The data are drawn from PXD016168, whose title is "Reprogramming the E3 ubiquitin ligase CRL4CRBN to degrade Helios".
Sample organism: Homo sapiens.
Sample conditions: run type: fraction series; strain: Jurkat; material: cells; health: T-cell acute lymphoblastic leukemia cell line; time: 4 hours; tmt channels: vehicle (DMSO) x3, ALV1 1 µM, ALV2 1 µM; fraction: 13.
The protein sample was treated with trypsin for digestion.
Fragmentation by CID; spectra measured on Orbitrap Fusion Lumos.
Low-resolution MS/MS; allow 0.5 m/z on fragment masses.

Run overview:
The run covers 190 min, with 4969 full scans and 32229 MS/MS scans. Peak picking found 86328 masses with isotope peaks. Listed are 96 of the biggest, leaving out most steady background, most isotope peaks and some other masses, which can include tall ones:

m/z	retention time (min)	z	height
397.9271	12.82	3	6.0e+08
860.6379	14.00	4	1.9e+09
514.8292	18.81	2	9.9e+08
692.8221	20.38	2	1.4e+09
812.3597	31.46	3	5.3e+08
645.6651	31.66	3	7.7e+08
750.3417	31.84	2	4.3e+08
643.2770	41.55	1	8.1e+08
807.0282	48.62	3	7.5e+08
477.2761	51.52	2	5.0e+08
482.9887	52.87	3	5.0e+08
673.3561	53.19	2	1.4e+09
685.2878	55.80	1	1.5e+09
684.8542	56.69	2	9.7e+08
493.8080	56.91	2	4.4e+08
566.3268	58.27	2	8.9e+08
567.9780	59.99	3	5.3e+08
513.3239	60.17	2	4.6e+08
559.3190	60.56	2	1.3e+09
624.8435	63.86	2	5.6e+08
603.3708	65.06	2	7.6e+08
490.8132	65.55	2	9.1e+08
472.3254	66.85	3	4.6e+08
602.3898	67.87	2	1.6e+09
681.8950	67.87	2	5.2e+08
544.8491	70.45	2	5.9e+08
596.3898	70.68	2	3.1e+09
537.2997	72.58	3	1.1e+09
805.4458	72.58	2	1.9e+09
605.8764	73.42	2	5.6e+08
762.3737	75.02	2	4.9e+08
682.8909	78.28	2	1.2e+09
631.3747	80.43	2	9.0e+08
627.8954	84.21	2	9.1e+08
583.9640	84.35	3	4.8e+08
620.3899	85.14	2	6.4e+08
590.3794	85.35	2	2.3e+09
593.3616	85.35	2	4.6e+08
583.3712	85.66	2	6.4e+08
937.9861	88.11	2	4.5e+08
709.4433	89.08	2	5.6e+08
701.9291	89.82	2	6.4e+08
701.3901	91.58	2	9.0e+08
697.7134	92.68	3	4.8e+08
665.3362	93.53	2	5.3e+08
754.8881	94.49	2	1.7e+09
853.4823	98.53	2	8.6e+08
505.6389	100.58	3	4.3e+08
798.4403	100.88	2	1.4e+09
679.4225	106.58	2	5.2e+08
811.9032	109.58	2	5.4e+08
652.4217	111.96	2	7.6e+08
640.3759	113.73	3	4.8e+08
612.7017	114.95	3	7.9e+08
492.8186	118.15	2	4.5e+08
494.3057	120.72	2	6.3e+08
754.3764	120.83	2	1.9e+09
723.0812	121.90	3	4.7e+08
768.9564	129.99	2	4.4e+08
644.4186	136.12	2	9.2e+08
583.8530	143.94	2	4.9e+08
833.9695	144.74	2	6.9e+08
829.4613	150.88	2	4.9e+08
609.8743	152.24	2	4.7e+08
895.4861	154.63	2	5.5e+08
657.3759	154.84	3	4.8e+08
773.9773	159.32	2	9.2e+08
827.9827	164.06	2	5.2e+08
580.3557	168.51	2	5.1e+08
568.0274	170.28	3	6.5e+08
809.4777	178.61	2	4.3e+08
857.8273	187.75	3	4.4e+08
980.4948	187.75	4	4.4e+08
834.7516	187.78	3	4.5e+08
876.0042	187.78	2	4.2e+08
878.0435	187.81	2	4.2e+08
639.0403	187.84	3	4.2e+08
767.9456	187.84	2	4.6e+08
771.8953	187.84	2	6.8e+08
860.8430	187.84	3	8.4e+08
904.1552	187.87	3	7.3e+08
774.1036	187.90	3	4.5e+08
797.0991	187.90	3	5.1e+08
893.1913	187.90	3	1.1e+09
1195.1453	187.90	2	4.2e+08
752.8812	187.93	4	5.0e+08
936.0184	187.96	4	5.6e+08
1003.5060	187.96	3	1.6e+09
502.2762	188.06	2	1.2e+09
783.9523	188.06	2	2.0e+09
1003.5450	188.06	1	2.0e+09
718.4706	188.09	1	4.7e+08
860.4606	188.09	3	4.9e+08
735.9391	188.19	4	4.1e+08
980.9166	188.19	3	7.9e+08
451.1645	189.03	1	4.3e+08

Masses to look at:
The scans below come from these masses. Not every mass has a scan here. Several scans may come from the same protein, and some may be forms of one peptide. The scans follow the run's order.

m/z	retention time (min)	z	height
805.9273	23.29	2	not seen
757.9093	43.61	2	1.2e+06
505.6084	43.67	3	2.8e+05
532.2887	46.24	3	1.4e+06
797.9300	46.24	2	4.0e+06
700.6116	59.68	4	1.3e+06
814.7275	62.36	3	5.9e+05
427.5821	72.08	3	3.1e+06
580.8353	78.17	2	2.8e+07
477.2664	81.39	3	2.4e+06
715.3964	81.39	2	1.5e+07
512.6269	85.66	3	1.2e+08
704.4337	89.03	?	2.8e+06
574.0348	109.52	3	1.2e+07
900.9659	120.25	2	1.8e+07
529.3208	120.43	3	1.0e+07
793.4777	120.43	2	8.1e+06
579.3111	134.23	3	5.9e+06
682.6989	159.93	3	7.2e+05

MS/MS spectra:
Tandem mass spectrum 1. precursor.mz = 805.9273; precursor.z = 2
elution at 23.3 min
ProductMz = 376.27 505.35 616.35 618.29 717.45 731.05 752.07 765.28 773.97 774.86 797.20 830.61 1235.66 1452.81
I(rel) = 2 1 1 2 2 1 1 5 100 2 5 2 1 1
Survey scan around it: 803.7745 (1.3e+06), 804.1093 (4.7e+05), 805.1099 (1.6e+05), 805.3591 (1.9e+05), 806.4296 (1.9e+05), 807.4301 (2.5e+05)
Proposed peptides:
#1 (tmt)-SNGQTIM(ox)EEK(tmt) (fairly confident, 90%)
Interpreted peaks: 797.20 is p-18^2; 717.45 is b5; 376.27 is y1; 1235.66 is b9; 505.35 is y2

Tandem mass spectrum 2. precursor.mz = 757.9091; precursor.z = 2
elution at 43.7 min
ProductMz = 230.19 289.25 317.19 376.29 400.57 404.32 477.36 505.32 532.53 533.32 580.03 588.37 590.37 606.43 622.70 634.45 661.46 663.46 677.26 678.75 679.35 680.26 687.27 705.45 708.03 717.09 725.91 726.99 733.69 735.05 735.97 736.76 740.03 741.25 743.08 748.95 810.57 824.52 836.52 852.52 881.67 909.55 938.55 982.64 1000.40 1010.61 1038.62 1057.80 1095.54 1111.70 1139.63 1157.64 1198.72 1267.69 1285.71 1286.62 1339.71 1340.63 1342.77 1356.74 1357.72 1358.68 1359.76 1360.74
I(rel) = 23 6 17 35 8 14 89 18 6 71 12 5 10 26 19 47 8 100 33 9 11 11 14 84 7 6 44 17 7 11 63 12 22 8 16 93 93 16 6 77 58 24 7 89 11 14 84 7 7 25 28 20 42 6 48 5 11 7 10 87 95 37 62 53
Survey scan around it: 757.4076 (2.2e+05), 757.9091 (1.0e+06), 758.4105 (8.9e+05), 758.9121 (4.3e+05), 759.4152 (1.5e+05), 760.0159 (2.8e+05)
Proposed peptides:
#1 (tmt)-SSETAFGETK(tmt) (confident, 99%)
Interpreted peaks: 663.46 is y4; 810.57 is y5; 748.95 is p-18^2; 477.36 is y2; 982.64 is y7; 1038.62 is b8; 705.45 is b5; 852.52 is b6; 533.32 is b3; 881.67 is y6; 634.45 is b4; 1198.72 is y9; 376.29 is a2 or y1; 1139.63 is b9; 606.43 is y3; 1111.70 is y8; 909.55 is b7; 505.32 is a3; 317.19 is b1; 824.52 is a6; 404.32 is b2; 1010.61 is a8; 289.25 is a1; 588.37 is y3-18

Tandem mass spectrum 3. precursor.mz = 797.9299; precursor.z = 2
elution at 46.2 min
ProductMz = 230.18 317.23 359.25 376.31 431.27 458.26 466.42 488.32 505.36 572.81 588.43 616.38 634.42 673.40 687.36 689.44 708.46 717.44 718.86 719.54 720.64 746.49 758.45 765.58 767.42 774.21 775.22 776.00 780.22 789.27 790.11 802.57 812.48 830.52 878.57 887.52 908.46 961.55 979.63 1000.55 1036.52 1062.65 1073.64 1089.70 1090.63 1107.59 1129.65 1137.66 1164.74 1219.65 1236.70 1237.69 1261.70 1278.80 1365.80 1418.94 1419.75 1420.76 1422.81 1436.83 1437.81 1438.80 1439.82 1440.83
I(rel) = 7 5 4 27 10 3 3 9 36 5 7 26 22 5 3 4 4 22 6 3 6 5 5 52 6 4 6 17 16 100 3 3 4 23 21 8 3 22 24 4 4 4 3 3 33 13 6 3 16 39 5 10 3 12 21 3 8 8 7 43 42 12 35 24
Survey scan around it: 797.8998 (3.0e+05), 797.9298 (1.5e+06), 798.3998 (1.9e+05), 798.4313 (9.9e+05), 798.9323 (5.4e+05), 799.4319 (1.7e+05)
Relative to scan 1, the neutral mass is about 15.99 Da lighter. The peaks in common include scan 1's b5, y1 and y2. Shifted by that mass: that scan's b9 to 1219.65.
Proposed peptides:
#1 (tmt)-SNGQTIMEEK(tmt) (confident, 99%)
Interpreted peaks: 789.27 is p-18^2; 765.58 is y4; 1219.65 is b9; 505.36 is y2; 1090.63 is b8; 376.31 is y1; 616.38 is b4; 979.63 is y6; 830.52 is b6; 717.44 is b5; 634.42 is y3; 961.55 is b7; 878.57 is y5; 1164.74 is y8; 1107.59 is y7; 1278.80 is y9; 431.27 is b2; 488.32 is b3; 588.43 is a4; 317.23 is b1; 359.25 is y1-17; 689.44 is a5; 1062.65 is a8; 812.48 is b6-18; 802.57 is a6; 1089.70 is y7-18; 1261.70 is y9-17; 1073.64 is b8-17

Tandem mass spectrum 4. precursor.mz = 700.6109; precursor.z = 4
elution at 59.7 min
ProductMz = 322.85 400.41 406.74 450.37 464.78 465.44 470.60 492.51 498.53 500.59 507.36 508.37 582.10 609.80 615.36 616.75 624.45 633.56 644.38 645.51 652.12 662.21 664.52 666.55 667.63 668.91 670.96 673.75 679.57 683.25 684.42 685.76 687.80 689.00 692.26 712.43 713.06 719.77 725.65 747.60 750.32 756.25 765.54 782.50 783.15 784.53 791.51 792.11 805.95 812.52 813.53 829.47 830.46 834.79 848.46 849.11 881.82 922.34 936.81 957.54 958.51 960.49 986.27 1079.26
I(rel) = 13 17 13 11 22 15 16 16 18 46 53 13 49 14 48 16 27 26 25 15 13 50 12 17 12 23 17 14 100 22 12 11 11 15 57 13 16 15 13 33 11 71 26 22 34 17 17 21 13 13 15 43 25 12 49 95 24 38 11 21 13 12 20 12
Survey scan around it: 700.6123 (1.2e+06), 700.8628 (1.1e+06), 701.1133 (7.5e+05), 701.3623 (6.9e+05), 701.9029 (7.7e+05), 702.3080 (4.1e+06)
Proposed peptides:
#1 (tmt)-K(tmt)VIEAYC(cam)TSANFQQGHGSSTR (confident, 99%)
Interpreted peaks: 756.25 is b9^2; 507.36 is y5; 662.21 is b7^2; 582.10 is b6^2; 848.46 is b11^2; 500.59 is b5^2; 829.47 is y8; 922.34 is b12^2; 644.38 is y6; 830.46 is y8+i; 957.54 is y9; 986.27 is b13^2; 791.51 is b10^2; 400.41 is b3^2; 689.00 is y13^2; 609.80 is y11^2; 508.37 is y5+i; 322.85 is y6^2; 712.43 is b8^2; 958.51 is y9+i; 936.81 is y17^2; 450.37 is y4

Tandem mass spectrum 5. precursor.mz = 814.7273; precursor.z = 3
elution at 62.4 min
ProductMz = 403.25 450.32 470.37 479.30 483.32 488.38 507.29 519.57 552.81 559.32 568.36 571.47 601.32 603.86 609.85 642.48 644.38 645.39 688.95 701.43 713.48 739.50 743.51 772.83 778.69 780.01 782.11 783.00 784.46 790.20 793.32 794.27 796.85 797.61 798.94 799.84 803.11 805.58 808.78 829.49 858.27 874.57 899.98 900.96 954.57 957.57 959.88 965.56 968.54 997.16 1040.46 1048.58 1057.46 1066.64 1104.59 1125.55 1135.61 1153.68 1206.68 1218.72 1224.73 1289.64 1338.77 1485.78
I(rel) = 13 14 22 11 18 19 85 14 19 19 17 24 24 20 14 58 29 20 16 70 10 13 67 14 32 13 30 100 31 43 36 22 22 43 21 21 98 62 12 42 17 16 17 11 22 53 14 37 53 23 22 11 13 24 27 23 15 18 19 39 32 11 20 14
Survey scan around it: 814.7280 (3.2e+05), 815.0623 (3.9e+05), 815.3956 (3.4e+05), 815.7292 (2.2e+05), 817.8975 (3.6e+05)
Relative to scan 4, the neutral mass is about 357.25 Da lighter. Shared peaks include scan 4's y4, y5, y6, y8, y9, y11^2 and y13^2. Moved by the same mass, divided by the ion's charge: scan 4's b12^2 to 743.51 (b11^2 here).
Proposed peptides:
#1 (tmt)-VIEAYC(cam)TSANFQQGHGSSTR (confident, 99%)
Interpreted peaks: 507.29 is y5; 701.43 is y7; 743.51 is b11^2; 805.58 is b5; 642.48 is b4; 957.57 is y9; 968.54 is b15^2; 829.49 is y8; 1218.72 is y11; 965.56 is b6; 1224.73 is b9; 644.38 is y6; 1104.59 is y10; 1066.64 is b7; 571.47 is b3; 997.16 is b16^2; 1040.46 is b17^2; 1338.77 is b10; 1206.68 is b9-18; 552.81 is y10^2; 1153.68 is b8; 899.98 is b14^2; 688.95 is y13^2; 1135.61 is b8-18; 1485.78 is b11; 450.32 is y4; 609.85 is y11^2; 739.50 is y14^2; 1057.46 is y19^2; 808.78 is p-18^3; 1289.64 is y12; 479.30 is y9^2; 1048.58 is b7-18 or y19-18^2

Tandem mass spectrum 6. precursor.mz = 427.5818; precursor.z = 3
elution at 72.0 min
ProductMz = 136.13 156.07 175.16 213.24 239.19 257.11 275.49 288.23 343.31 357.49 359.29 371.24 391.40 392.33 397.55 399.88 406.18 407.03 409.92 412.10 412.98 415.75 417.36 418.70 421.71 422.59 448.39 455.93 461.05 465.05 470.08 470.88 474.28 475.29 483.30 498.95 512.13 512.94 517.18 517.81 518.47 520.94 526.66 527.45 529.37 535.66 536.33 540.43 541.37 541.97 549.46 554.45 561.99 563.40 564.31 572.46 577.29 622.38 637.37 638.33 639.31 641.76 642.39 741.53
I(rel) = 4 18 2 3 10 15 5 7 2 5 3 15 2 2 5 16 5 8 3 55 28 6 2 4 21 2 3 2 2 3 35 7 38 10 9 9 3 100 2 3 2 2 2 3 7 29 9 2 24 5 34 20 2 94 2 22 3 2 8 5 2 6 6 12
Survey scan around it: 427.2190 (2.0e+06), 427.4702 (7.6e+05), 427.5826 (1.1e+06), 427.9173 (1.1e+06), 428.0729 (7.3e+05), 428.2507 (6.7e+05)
Proposed peptides:
#1 (tmt)-LWLRPETH (confident, 99%)
Interpreted peaks: 512.94 is b6^2; 563.40 is b7^2; 470.08 is y7^2; 421.71 is p-18^3; 554.45 is b7-18^2; 156.07 is y1; 399.88 is b4^2; 257.11 is y2; 239.19 is y2-18; 483.30 is y4; 529.37 is b2; 642.39 is b3; 448.39 is b5^2; 343.31 is b1

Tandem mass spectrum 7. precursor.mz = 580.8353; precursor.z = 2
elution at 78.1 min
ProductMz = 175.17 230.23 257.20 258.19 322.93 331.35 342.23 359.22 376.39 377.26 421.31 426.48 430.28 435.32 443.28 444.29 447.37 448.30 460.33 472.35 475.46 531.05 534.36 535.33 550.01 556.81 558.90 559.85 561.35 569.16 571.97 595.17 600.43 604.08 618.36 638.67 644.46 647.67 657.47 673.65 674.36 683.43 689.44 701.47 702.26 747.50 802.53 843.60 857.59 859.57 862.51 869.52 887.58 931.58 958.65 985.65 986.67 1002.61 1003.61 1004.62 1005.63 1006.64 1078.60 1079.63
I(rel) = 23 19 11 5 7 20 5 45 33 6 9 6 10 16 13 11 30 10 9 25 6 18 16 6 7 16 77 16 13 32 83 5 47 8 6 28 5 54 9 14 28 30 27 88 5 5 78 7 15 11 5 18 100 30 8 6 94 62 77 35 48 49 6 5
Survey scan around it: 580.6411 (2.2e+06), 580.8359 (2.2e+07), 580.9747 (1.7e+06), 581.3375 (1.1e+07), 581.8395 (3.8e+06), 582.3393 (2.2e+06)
Proposed peptides:
#1 (tmt)-ELQTWVR (fairly confident, 90%)
#2 (tmt)-EIQTWVR (doubtful, 10%)
The I/L forms fit the peaks equally well.
Interpreted peaks for the first candidate: 887.58 is b5; 986.67 is b6; 701.47 is b4; 571.97 is p-18^2; 802.53 is y6; 600.43 is b3; 359.22 is b1; 683.43 is b4-18; 689.44 is y5; 472.35 is b2; 175.17 is y1; 331.35 is a1; 869.52 is b5-18; 443.28 is y3-17; 561.35 is y4; 257.20 is y2-17; 859.57 is a5; 460.33 is y3; 958.65 is a6

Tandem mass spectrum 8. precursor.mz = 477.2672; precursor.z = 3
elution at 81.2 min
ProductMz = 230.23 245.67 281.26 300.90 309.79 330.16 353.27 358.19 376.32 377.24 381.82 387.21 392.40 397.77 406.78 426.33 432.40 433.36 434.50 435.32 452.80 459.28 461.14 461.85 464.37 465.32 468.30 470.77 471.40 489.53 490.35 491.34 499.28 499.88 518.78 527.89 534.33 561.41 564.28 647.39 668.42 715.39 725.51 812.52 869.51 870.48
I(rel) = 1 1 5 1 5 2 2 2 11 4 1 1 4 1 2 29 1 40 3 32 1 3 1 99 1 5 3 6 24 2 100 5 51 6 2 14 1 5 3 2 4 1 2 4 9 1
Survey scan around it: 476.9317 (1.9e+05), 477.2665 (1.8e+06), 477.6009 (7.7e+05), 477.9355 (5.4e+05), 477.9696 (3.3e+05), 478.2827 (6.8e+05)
Proposed peptides:
#1 (tmt)-FSGFGSGAGGK(tmt) (confident, 99%)
Interpreted peaks: 490.35 is y3; 461.85 is b8-18^2; 499.28 is b9^2; 433.36 is y2; 435.32 is b7^2; 426.33 is b7-18^2; 376.32 is y1; 869.51 is b7; 470.77 is b8^2; 491.34 is y3+i; 561.41 is y4; 281.26 is y4^2; 309.79 is y5^2; 668.42 is b4; 812.52 is b6; 434.50 is y2+i; 406.78 is b6^2; 725.51 is b5; 870.48 is b7+i

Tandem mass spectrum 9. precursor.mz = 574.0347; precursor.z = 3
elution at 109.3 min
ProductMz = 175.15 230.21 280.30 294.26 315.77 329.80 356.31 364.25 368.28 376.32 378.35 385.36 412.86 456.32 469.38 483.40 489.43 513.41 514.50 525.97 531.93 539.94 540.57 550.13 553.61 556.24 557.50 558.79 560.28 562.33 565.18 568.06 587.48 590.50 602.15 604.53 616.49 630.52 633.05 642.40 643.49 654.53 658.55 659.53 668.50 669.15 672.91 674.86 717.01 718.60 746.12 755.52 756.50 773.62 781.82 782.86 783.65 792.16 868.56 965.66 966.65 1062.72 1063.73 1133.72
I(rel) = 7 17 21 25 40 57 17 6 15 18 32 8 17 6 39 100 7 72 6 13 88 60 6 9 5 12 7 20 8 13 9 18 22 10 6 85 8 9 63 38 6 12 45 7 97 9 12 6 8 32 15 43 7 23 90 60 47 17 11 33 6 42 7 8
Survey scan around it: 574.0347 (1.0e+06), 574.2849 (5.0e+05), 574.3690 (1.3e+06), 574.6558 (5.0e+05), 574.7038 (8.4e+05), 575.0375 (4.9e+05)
Proposed peptides:
#1 (tmt)-K(tmt)APPLLEGAPLR (confident, 99%)
Interpreted peaks: 483.40 is y9^2 or b5^2; 668.50 is b9^2; 531.93 is y10^2; 604.53 is b7^2; 513.41 is y5; 633.05 is b8^2; 539.94 is b6^2; 329.80 is b2^2; 658.55 is b2; 755.52 is y7; 1062.72 is y10; 642.40 is y6; 965.66 is y9; 378.35 is y7^2 or b3^2; 294.26 is b1^2; 773.62 is b11^2; 587.48 is b1; 368.28 is y3-17; 868.56 is y8; 630.52 is a2; 385.36 is y3; 1133.72 is y11; 717.01 is b10^2; 756.50 is y7+i; 175.15 is y1; 1063.73 is y10+i; 514.50 is y5+i; 643.49 is y6+i; 966.65 is y9+i; 456.32 is y4

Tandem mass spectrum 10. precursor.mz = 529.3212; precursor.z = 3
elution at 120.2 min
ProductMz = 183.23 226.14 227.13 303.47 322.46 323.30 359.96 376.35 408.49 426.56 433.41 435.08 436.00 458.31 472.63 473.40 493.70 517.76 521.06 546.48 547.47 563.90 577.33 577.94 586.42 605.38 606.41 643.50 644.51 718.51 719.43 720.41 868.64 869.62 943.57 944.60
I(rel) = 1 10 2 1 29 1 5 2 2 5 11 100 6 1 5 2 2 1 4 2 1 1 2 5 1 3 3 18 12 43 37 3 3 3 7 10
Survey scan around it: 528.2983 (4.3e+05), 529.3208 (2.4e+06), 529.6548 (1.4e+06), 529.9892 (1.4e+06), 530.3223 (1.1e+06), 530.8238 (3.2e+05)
Proposed peptides:
#1 (tmt)-NNFIPQPIGK(tmt) (confident, 99%)
Interpreted peaks: 435.08 is y6^2; 718.51 is b4; 322.46 is y4^2; 643.50 is y4; 433.41 is y2; 943.57 is b6; 472.63 is b6^2; 521.06 is b7^2; 605.38 is b3; 868.64 is y6; 546.48 is y3; 376.35 is y1; 458.31 is b2

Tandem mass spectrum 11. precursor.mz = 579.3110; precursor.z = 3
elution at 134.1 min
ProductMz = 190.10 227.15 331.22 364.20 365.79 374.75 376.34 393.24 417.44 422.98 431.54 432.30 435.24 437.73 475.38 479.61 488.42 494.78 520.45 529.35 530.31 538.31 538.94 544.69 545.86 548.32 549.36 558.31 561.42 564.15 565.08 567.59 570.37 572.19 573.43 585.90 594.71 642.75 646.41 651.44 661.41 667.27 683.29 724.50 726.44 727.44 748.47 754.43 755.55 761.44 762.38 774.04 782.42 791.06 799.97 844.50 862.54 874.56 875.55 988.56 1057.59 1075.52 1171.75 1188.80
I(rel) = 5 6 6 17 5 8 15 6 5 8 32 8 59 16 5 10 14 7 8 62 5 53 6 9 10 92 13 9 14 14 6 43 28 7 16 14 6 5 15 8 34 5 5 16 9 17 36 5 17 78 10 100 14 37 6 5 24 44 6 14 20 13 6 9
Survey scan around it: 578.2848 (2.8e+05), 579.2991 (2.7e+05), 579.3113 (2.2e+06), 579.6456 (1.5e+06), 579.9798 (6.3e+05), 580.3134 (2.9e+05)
Proposed peptides:
#1 (tmt)-LSTDDLNSLIAHAH (confident, 99%)
Interpreted peaks: 548.32 is y5; 761.44 is b5; 529.35 is b8-18^2; 435.24 is y4; 538.31 is b8^2; 874.56 is b6; 791.06 is b13^2; 748.47 is y7; 661.41 is y6; 431.54 is y8^2; 862.54 is y8; 1057.59 is b8-18; 364.20 is y3; 755.55 is b12^2; 573.43 is p-18^3; 646.41 is b4; 782.42 is b13-17^2 or b13-18^2; 585.90 is b9-18^2; 988.56 is b7; 488.42 is y9^2; 1075.52 is b8; 549.36 is y5+i; 762.38 is b5+i; 545.86 is y10^2; 1188.80 is b9; 651.44 is b10^2; 374.75 is y7^2; 494.78 is b7^2; 227.15 is y2; 331.22 is y6^2; 875.55 is b6+i; 1171.75 is b9-17; 365.79 is y7-18^2; 844.50 is y8-18

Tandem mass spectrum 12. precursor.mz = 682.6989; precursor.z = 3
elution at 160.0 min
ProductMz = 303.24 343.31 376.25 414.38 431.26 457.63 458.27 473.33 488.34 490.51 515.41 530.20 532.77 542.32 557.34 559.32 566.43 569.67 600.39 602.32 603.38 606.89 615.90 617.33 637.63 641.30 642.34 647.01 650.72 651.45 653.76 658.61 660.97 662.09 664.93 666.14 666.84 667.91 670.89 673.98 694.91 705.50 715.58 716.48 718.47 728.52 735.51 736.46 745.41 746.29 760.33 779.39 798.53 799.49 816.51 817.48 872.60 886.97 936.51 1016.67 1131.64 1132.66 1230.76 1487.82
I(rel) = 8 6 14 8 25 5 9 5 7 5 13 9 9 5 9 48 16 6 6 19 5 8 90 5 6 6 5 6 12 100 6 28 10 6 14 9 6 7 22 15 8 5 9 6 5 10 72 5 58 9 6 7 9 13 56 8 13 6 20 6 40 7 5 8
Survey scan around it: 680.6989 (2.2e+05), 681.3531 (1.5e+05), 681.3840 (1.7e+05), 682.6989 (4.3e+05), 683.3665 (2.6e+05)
Proposed peptides:
#1 (tmt)-IATSLD(-h2o)GFDVASVQQQR (leaning, 70%)
#2 (tmt)-IATSLDGFD(-h2o)VASVQQQR (doubtful, 15%)
The site of the modification is ambiguous.
Interpreted peaks for the first candidate: 651.45 is b11^2; 615.90 is b10^2; 735.51 is b13-18^2; 745.41 is y6; 816.51 is y7; 559.32 is y4; 1131.64 is b9; 431.26 is y3; 936.51 is b16^2; 602.32 is b4; 566.43 is b9^2; 515.41 is b3; 872.60 is b15^2; 799.49 is y7-17 or b14-18^2; 557.34 is b9-18^2; 798.53 is y7-18; 715.58 is b5; 458.27 is y8^2; 746.29 is y6+i; 694.91 is b12^2; 817.48 is y7+i; 414.38 is b2; 606.89 is b10-18^2; 303.24 is y2; 1487.82 is b13; 1132.66 is b9+i; 1016.67 is b8; 641.30 is y5-17; 343.31 is b1; 542.32 is y4-17; 1230.76 is b10; 603.38 is b4+i

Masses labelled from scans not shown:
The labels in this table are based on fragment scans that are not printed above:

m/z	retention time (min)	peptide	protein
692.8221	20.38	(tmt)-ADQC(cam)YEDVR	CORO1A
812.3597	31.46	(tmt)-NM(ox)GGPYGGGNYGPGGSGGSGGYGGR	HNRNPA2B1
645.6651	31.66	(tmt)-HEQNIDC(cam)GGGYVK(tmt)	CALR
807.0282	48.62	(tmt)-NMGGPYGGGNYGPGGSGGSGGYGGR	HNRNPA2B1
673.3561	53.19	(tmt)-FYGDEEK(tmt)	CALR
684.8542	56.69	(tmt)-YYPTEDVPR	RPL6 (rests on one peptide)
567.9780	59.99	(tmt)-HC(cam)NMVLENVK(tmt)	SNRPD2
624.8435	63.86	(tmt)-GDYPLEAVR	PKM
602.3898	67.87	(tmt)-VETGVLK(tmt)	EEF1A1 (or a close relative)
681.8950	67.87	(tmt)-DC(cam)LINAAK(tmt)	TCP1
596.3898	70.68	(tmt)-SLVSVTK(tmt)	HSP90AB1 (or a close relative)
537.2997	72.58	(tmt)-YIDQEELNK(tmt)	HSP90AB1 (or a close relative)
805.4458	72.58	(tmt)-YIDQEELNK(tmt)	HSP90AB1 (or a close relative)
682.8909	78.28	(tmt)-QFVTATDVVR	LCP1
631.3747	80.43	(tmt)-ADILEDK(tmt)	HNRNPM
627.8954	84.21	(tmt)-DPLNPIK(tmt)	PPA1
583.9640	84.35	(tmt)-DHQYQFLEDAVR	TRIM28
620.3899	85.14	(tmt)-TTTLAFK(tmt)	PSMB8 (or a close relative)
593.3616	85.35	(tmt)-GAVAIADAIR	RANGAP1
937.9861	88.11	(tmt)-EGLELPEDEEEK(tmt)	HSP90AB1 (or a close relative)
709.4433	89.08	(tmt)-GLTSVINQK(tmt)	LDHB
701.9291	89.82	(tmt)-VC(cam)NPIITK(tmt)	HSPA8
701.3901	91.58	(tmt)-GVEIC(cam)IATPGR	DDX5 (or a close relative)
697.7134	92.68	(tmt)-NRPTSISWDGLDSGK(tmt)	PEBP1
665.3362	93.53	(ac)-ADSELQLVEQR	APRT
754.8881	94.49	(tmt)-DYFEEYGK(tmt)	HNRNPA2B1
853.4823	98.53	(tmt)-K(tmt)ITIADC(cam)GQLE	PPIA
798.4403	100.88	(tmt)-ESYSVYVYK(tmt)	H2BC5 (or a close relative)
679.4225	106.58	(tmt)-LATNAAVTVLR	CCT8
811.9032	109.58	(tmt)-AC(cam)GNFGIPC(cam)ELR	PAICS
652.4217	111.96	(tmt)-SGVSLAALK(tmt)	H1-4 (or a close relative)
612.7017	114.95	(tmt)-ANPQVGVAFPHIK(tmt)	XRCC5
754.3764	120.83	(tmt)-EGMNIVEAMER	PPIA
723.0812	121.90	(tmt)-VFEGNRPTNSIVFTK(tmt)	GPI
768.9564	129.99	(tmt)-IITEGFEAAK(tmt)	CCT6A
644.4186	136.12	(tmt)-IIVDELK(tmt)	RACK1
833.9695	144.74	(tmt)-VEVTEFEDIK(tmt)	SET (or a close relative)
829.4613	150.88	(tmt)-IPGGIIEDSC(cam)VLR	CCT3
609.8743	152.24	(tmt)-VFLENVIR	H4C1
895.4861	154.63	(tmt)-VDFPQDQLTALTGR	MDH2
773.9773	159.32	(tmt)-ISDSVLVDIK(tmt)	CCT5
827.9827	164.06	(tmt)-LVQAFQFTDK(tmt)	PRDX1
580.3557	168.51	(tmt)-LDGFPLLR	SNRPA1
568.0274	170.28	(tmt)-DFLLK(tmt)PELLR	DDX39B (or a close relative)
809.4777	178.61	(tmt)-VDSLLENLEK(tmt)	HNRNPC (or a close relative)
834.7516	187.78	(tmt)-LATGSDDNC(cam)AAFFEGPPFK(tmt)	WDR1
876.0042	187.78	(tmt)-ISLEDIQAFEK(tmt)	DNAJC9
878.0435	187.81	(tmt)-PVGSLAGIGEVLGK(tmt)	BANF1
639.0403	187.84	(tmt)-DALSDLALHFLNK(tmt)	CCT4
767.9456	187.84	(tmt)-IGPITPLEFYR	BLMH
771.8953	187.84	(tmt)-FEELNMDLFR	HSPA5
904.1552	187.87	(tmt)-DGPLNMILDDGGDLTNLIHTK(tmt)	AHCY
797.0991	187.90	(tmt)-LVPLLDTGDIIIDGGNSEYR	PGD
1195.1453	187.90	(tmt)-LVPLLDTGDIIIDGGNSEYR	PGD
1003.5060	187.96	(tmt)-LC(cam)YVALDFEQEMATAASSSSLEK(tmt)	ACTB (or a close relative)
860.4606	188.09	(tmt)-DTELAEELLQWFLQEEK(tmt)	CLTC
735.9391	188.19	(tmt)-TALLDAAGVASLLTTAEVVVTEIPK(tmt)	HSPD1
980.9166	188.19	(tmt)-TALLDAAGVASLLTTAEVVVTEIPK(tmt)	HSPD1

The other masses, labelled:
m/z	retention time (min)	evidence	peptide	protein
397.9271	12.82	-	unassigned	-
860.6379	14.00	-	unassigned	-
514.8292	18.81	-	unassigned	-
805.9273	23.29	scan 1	(tmt)-SNGQTIM(ox)EEK(tmt)	ARHGEF6
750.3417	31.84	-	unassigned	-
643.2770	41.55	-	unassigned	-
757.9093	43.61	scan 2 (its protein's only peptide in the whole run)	(tmt)-SSETAFGETK(tmt)	AZI2 (rests on one peptide)
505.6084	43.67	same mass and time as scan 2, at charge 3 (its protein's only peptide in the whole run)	(tmt)-SSETAFGETK(tmt)	AZI2 (rests on one peptide)
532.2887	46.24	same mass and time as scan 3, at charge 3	(tmt)-SNGQTIMEEK(tmt)	ARHGEF6
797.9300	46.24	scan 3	(tmt)-SNGQTIMEEK(tmt)	ARHGEF6
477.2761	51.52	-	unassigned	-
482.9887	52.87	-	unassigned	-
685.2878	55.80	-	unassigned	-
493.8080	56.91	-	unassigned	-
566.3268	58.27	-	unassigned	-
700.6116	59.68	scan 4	(tmt)-K(tmt)VIEAYC(cam)TSANFQQGHGSSTR	ARHGEF6
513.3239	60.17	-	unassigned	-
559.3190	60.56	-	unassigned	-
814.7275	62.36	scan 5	(tmt)-VIEAYC(cam)TSANFQQGHGSSTR	ARHGEF6
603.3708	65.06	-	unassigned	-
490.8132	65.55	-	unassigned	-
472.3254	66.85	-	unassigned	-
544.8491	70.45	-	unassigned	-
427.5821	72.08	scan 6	(tmt)-LWLRPETH	ZNF24
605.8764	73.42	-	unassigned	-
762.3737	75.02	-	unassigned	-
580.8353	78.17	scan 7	(tmt)-ELQTWVR	ZNF24 (or a close relative)
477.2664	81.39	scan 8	(tmt)-FSGFGSGAGGK(tmt)	NUP50
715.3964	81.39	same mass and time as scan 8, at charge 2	(tmt)-FSGFGSGAGGK(tmt)	NUP50
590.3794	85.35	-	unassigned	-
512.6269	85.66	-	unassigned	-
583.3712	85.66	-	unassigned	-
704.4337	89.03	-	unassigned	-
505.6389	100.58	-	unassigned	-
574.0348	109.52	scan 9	(tmt)-K(tmt)APPLLEGAPLR	TAF6
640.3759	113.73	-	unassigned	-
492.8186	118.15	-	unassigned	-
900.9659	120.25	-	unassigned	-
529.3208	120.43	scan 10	(tmt)-NNFIPQPIGK(tmt)	UBR5
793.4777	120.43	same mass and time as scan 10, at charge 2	(tmt)-NNFIPQPIGK(tmt)	UBR5
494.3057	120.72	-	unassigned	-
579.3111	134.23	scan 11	(tmt)-LSTDDLNSLIAHAH	IMMT
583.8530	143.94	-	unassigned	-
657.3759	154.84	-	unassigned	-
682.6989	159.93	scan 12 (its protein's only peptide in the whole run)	(tmt)-IATSLD(-h2o)GFDVASVQQQR (site uncertain)	PLIN3 (rests on one peptide)
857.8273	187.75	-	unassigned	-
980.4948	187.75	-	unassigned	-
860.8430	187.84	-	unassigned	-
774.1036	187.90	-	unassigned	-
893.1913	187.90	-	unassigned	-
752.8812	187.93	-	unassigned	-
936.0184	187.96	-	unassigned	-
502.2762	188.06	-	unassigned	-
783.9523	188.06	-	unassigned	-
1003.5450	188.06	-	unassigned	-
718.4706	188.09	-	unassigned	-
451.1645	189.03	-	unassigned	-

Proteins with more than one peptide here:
- Scans 1, 3, 4 and 5: 3 peptides of Rho guanine nucleotide exchange factor 6 (ARHGEF6, Q15052). These scans cover residues 661-681 and 703-712 of its 776 residues.
- Scans 6 and 7: 2 peptides of Zinc finger protein 24 (ZNF24, P17028). These scans cover residues 79-86 and 107-113 of its 368 residues. 1 of the peptides could also come from a close relative.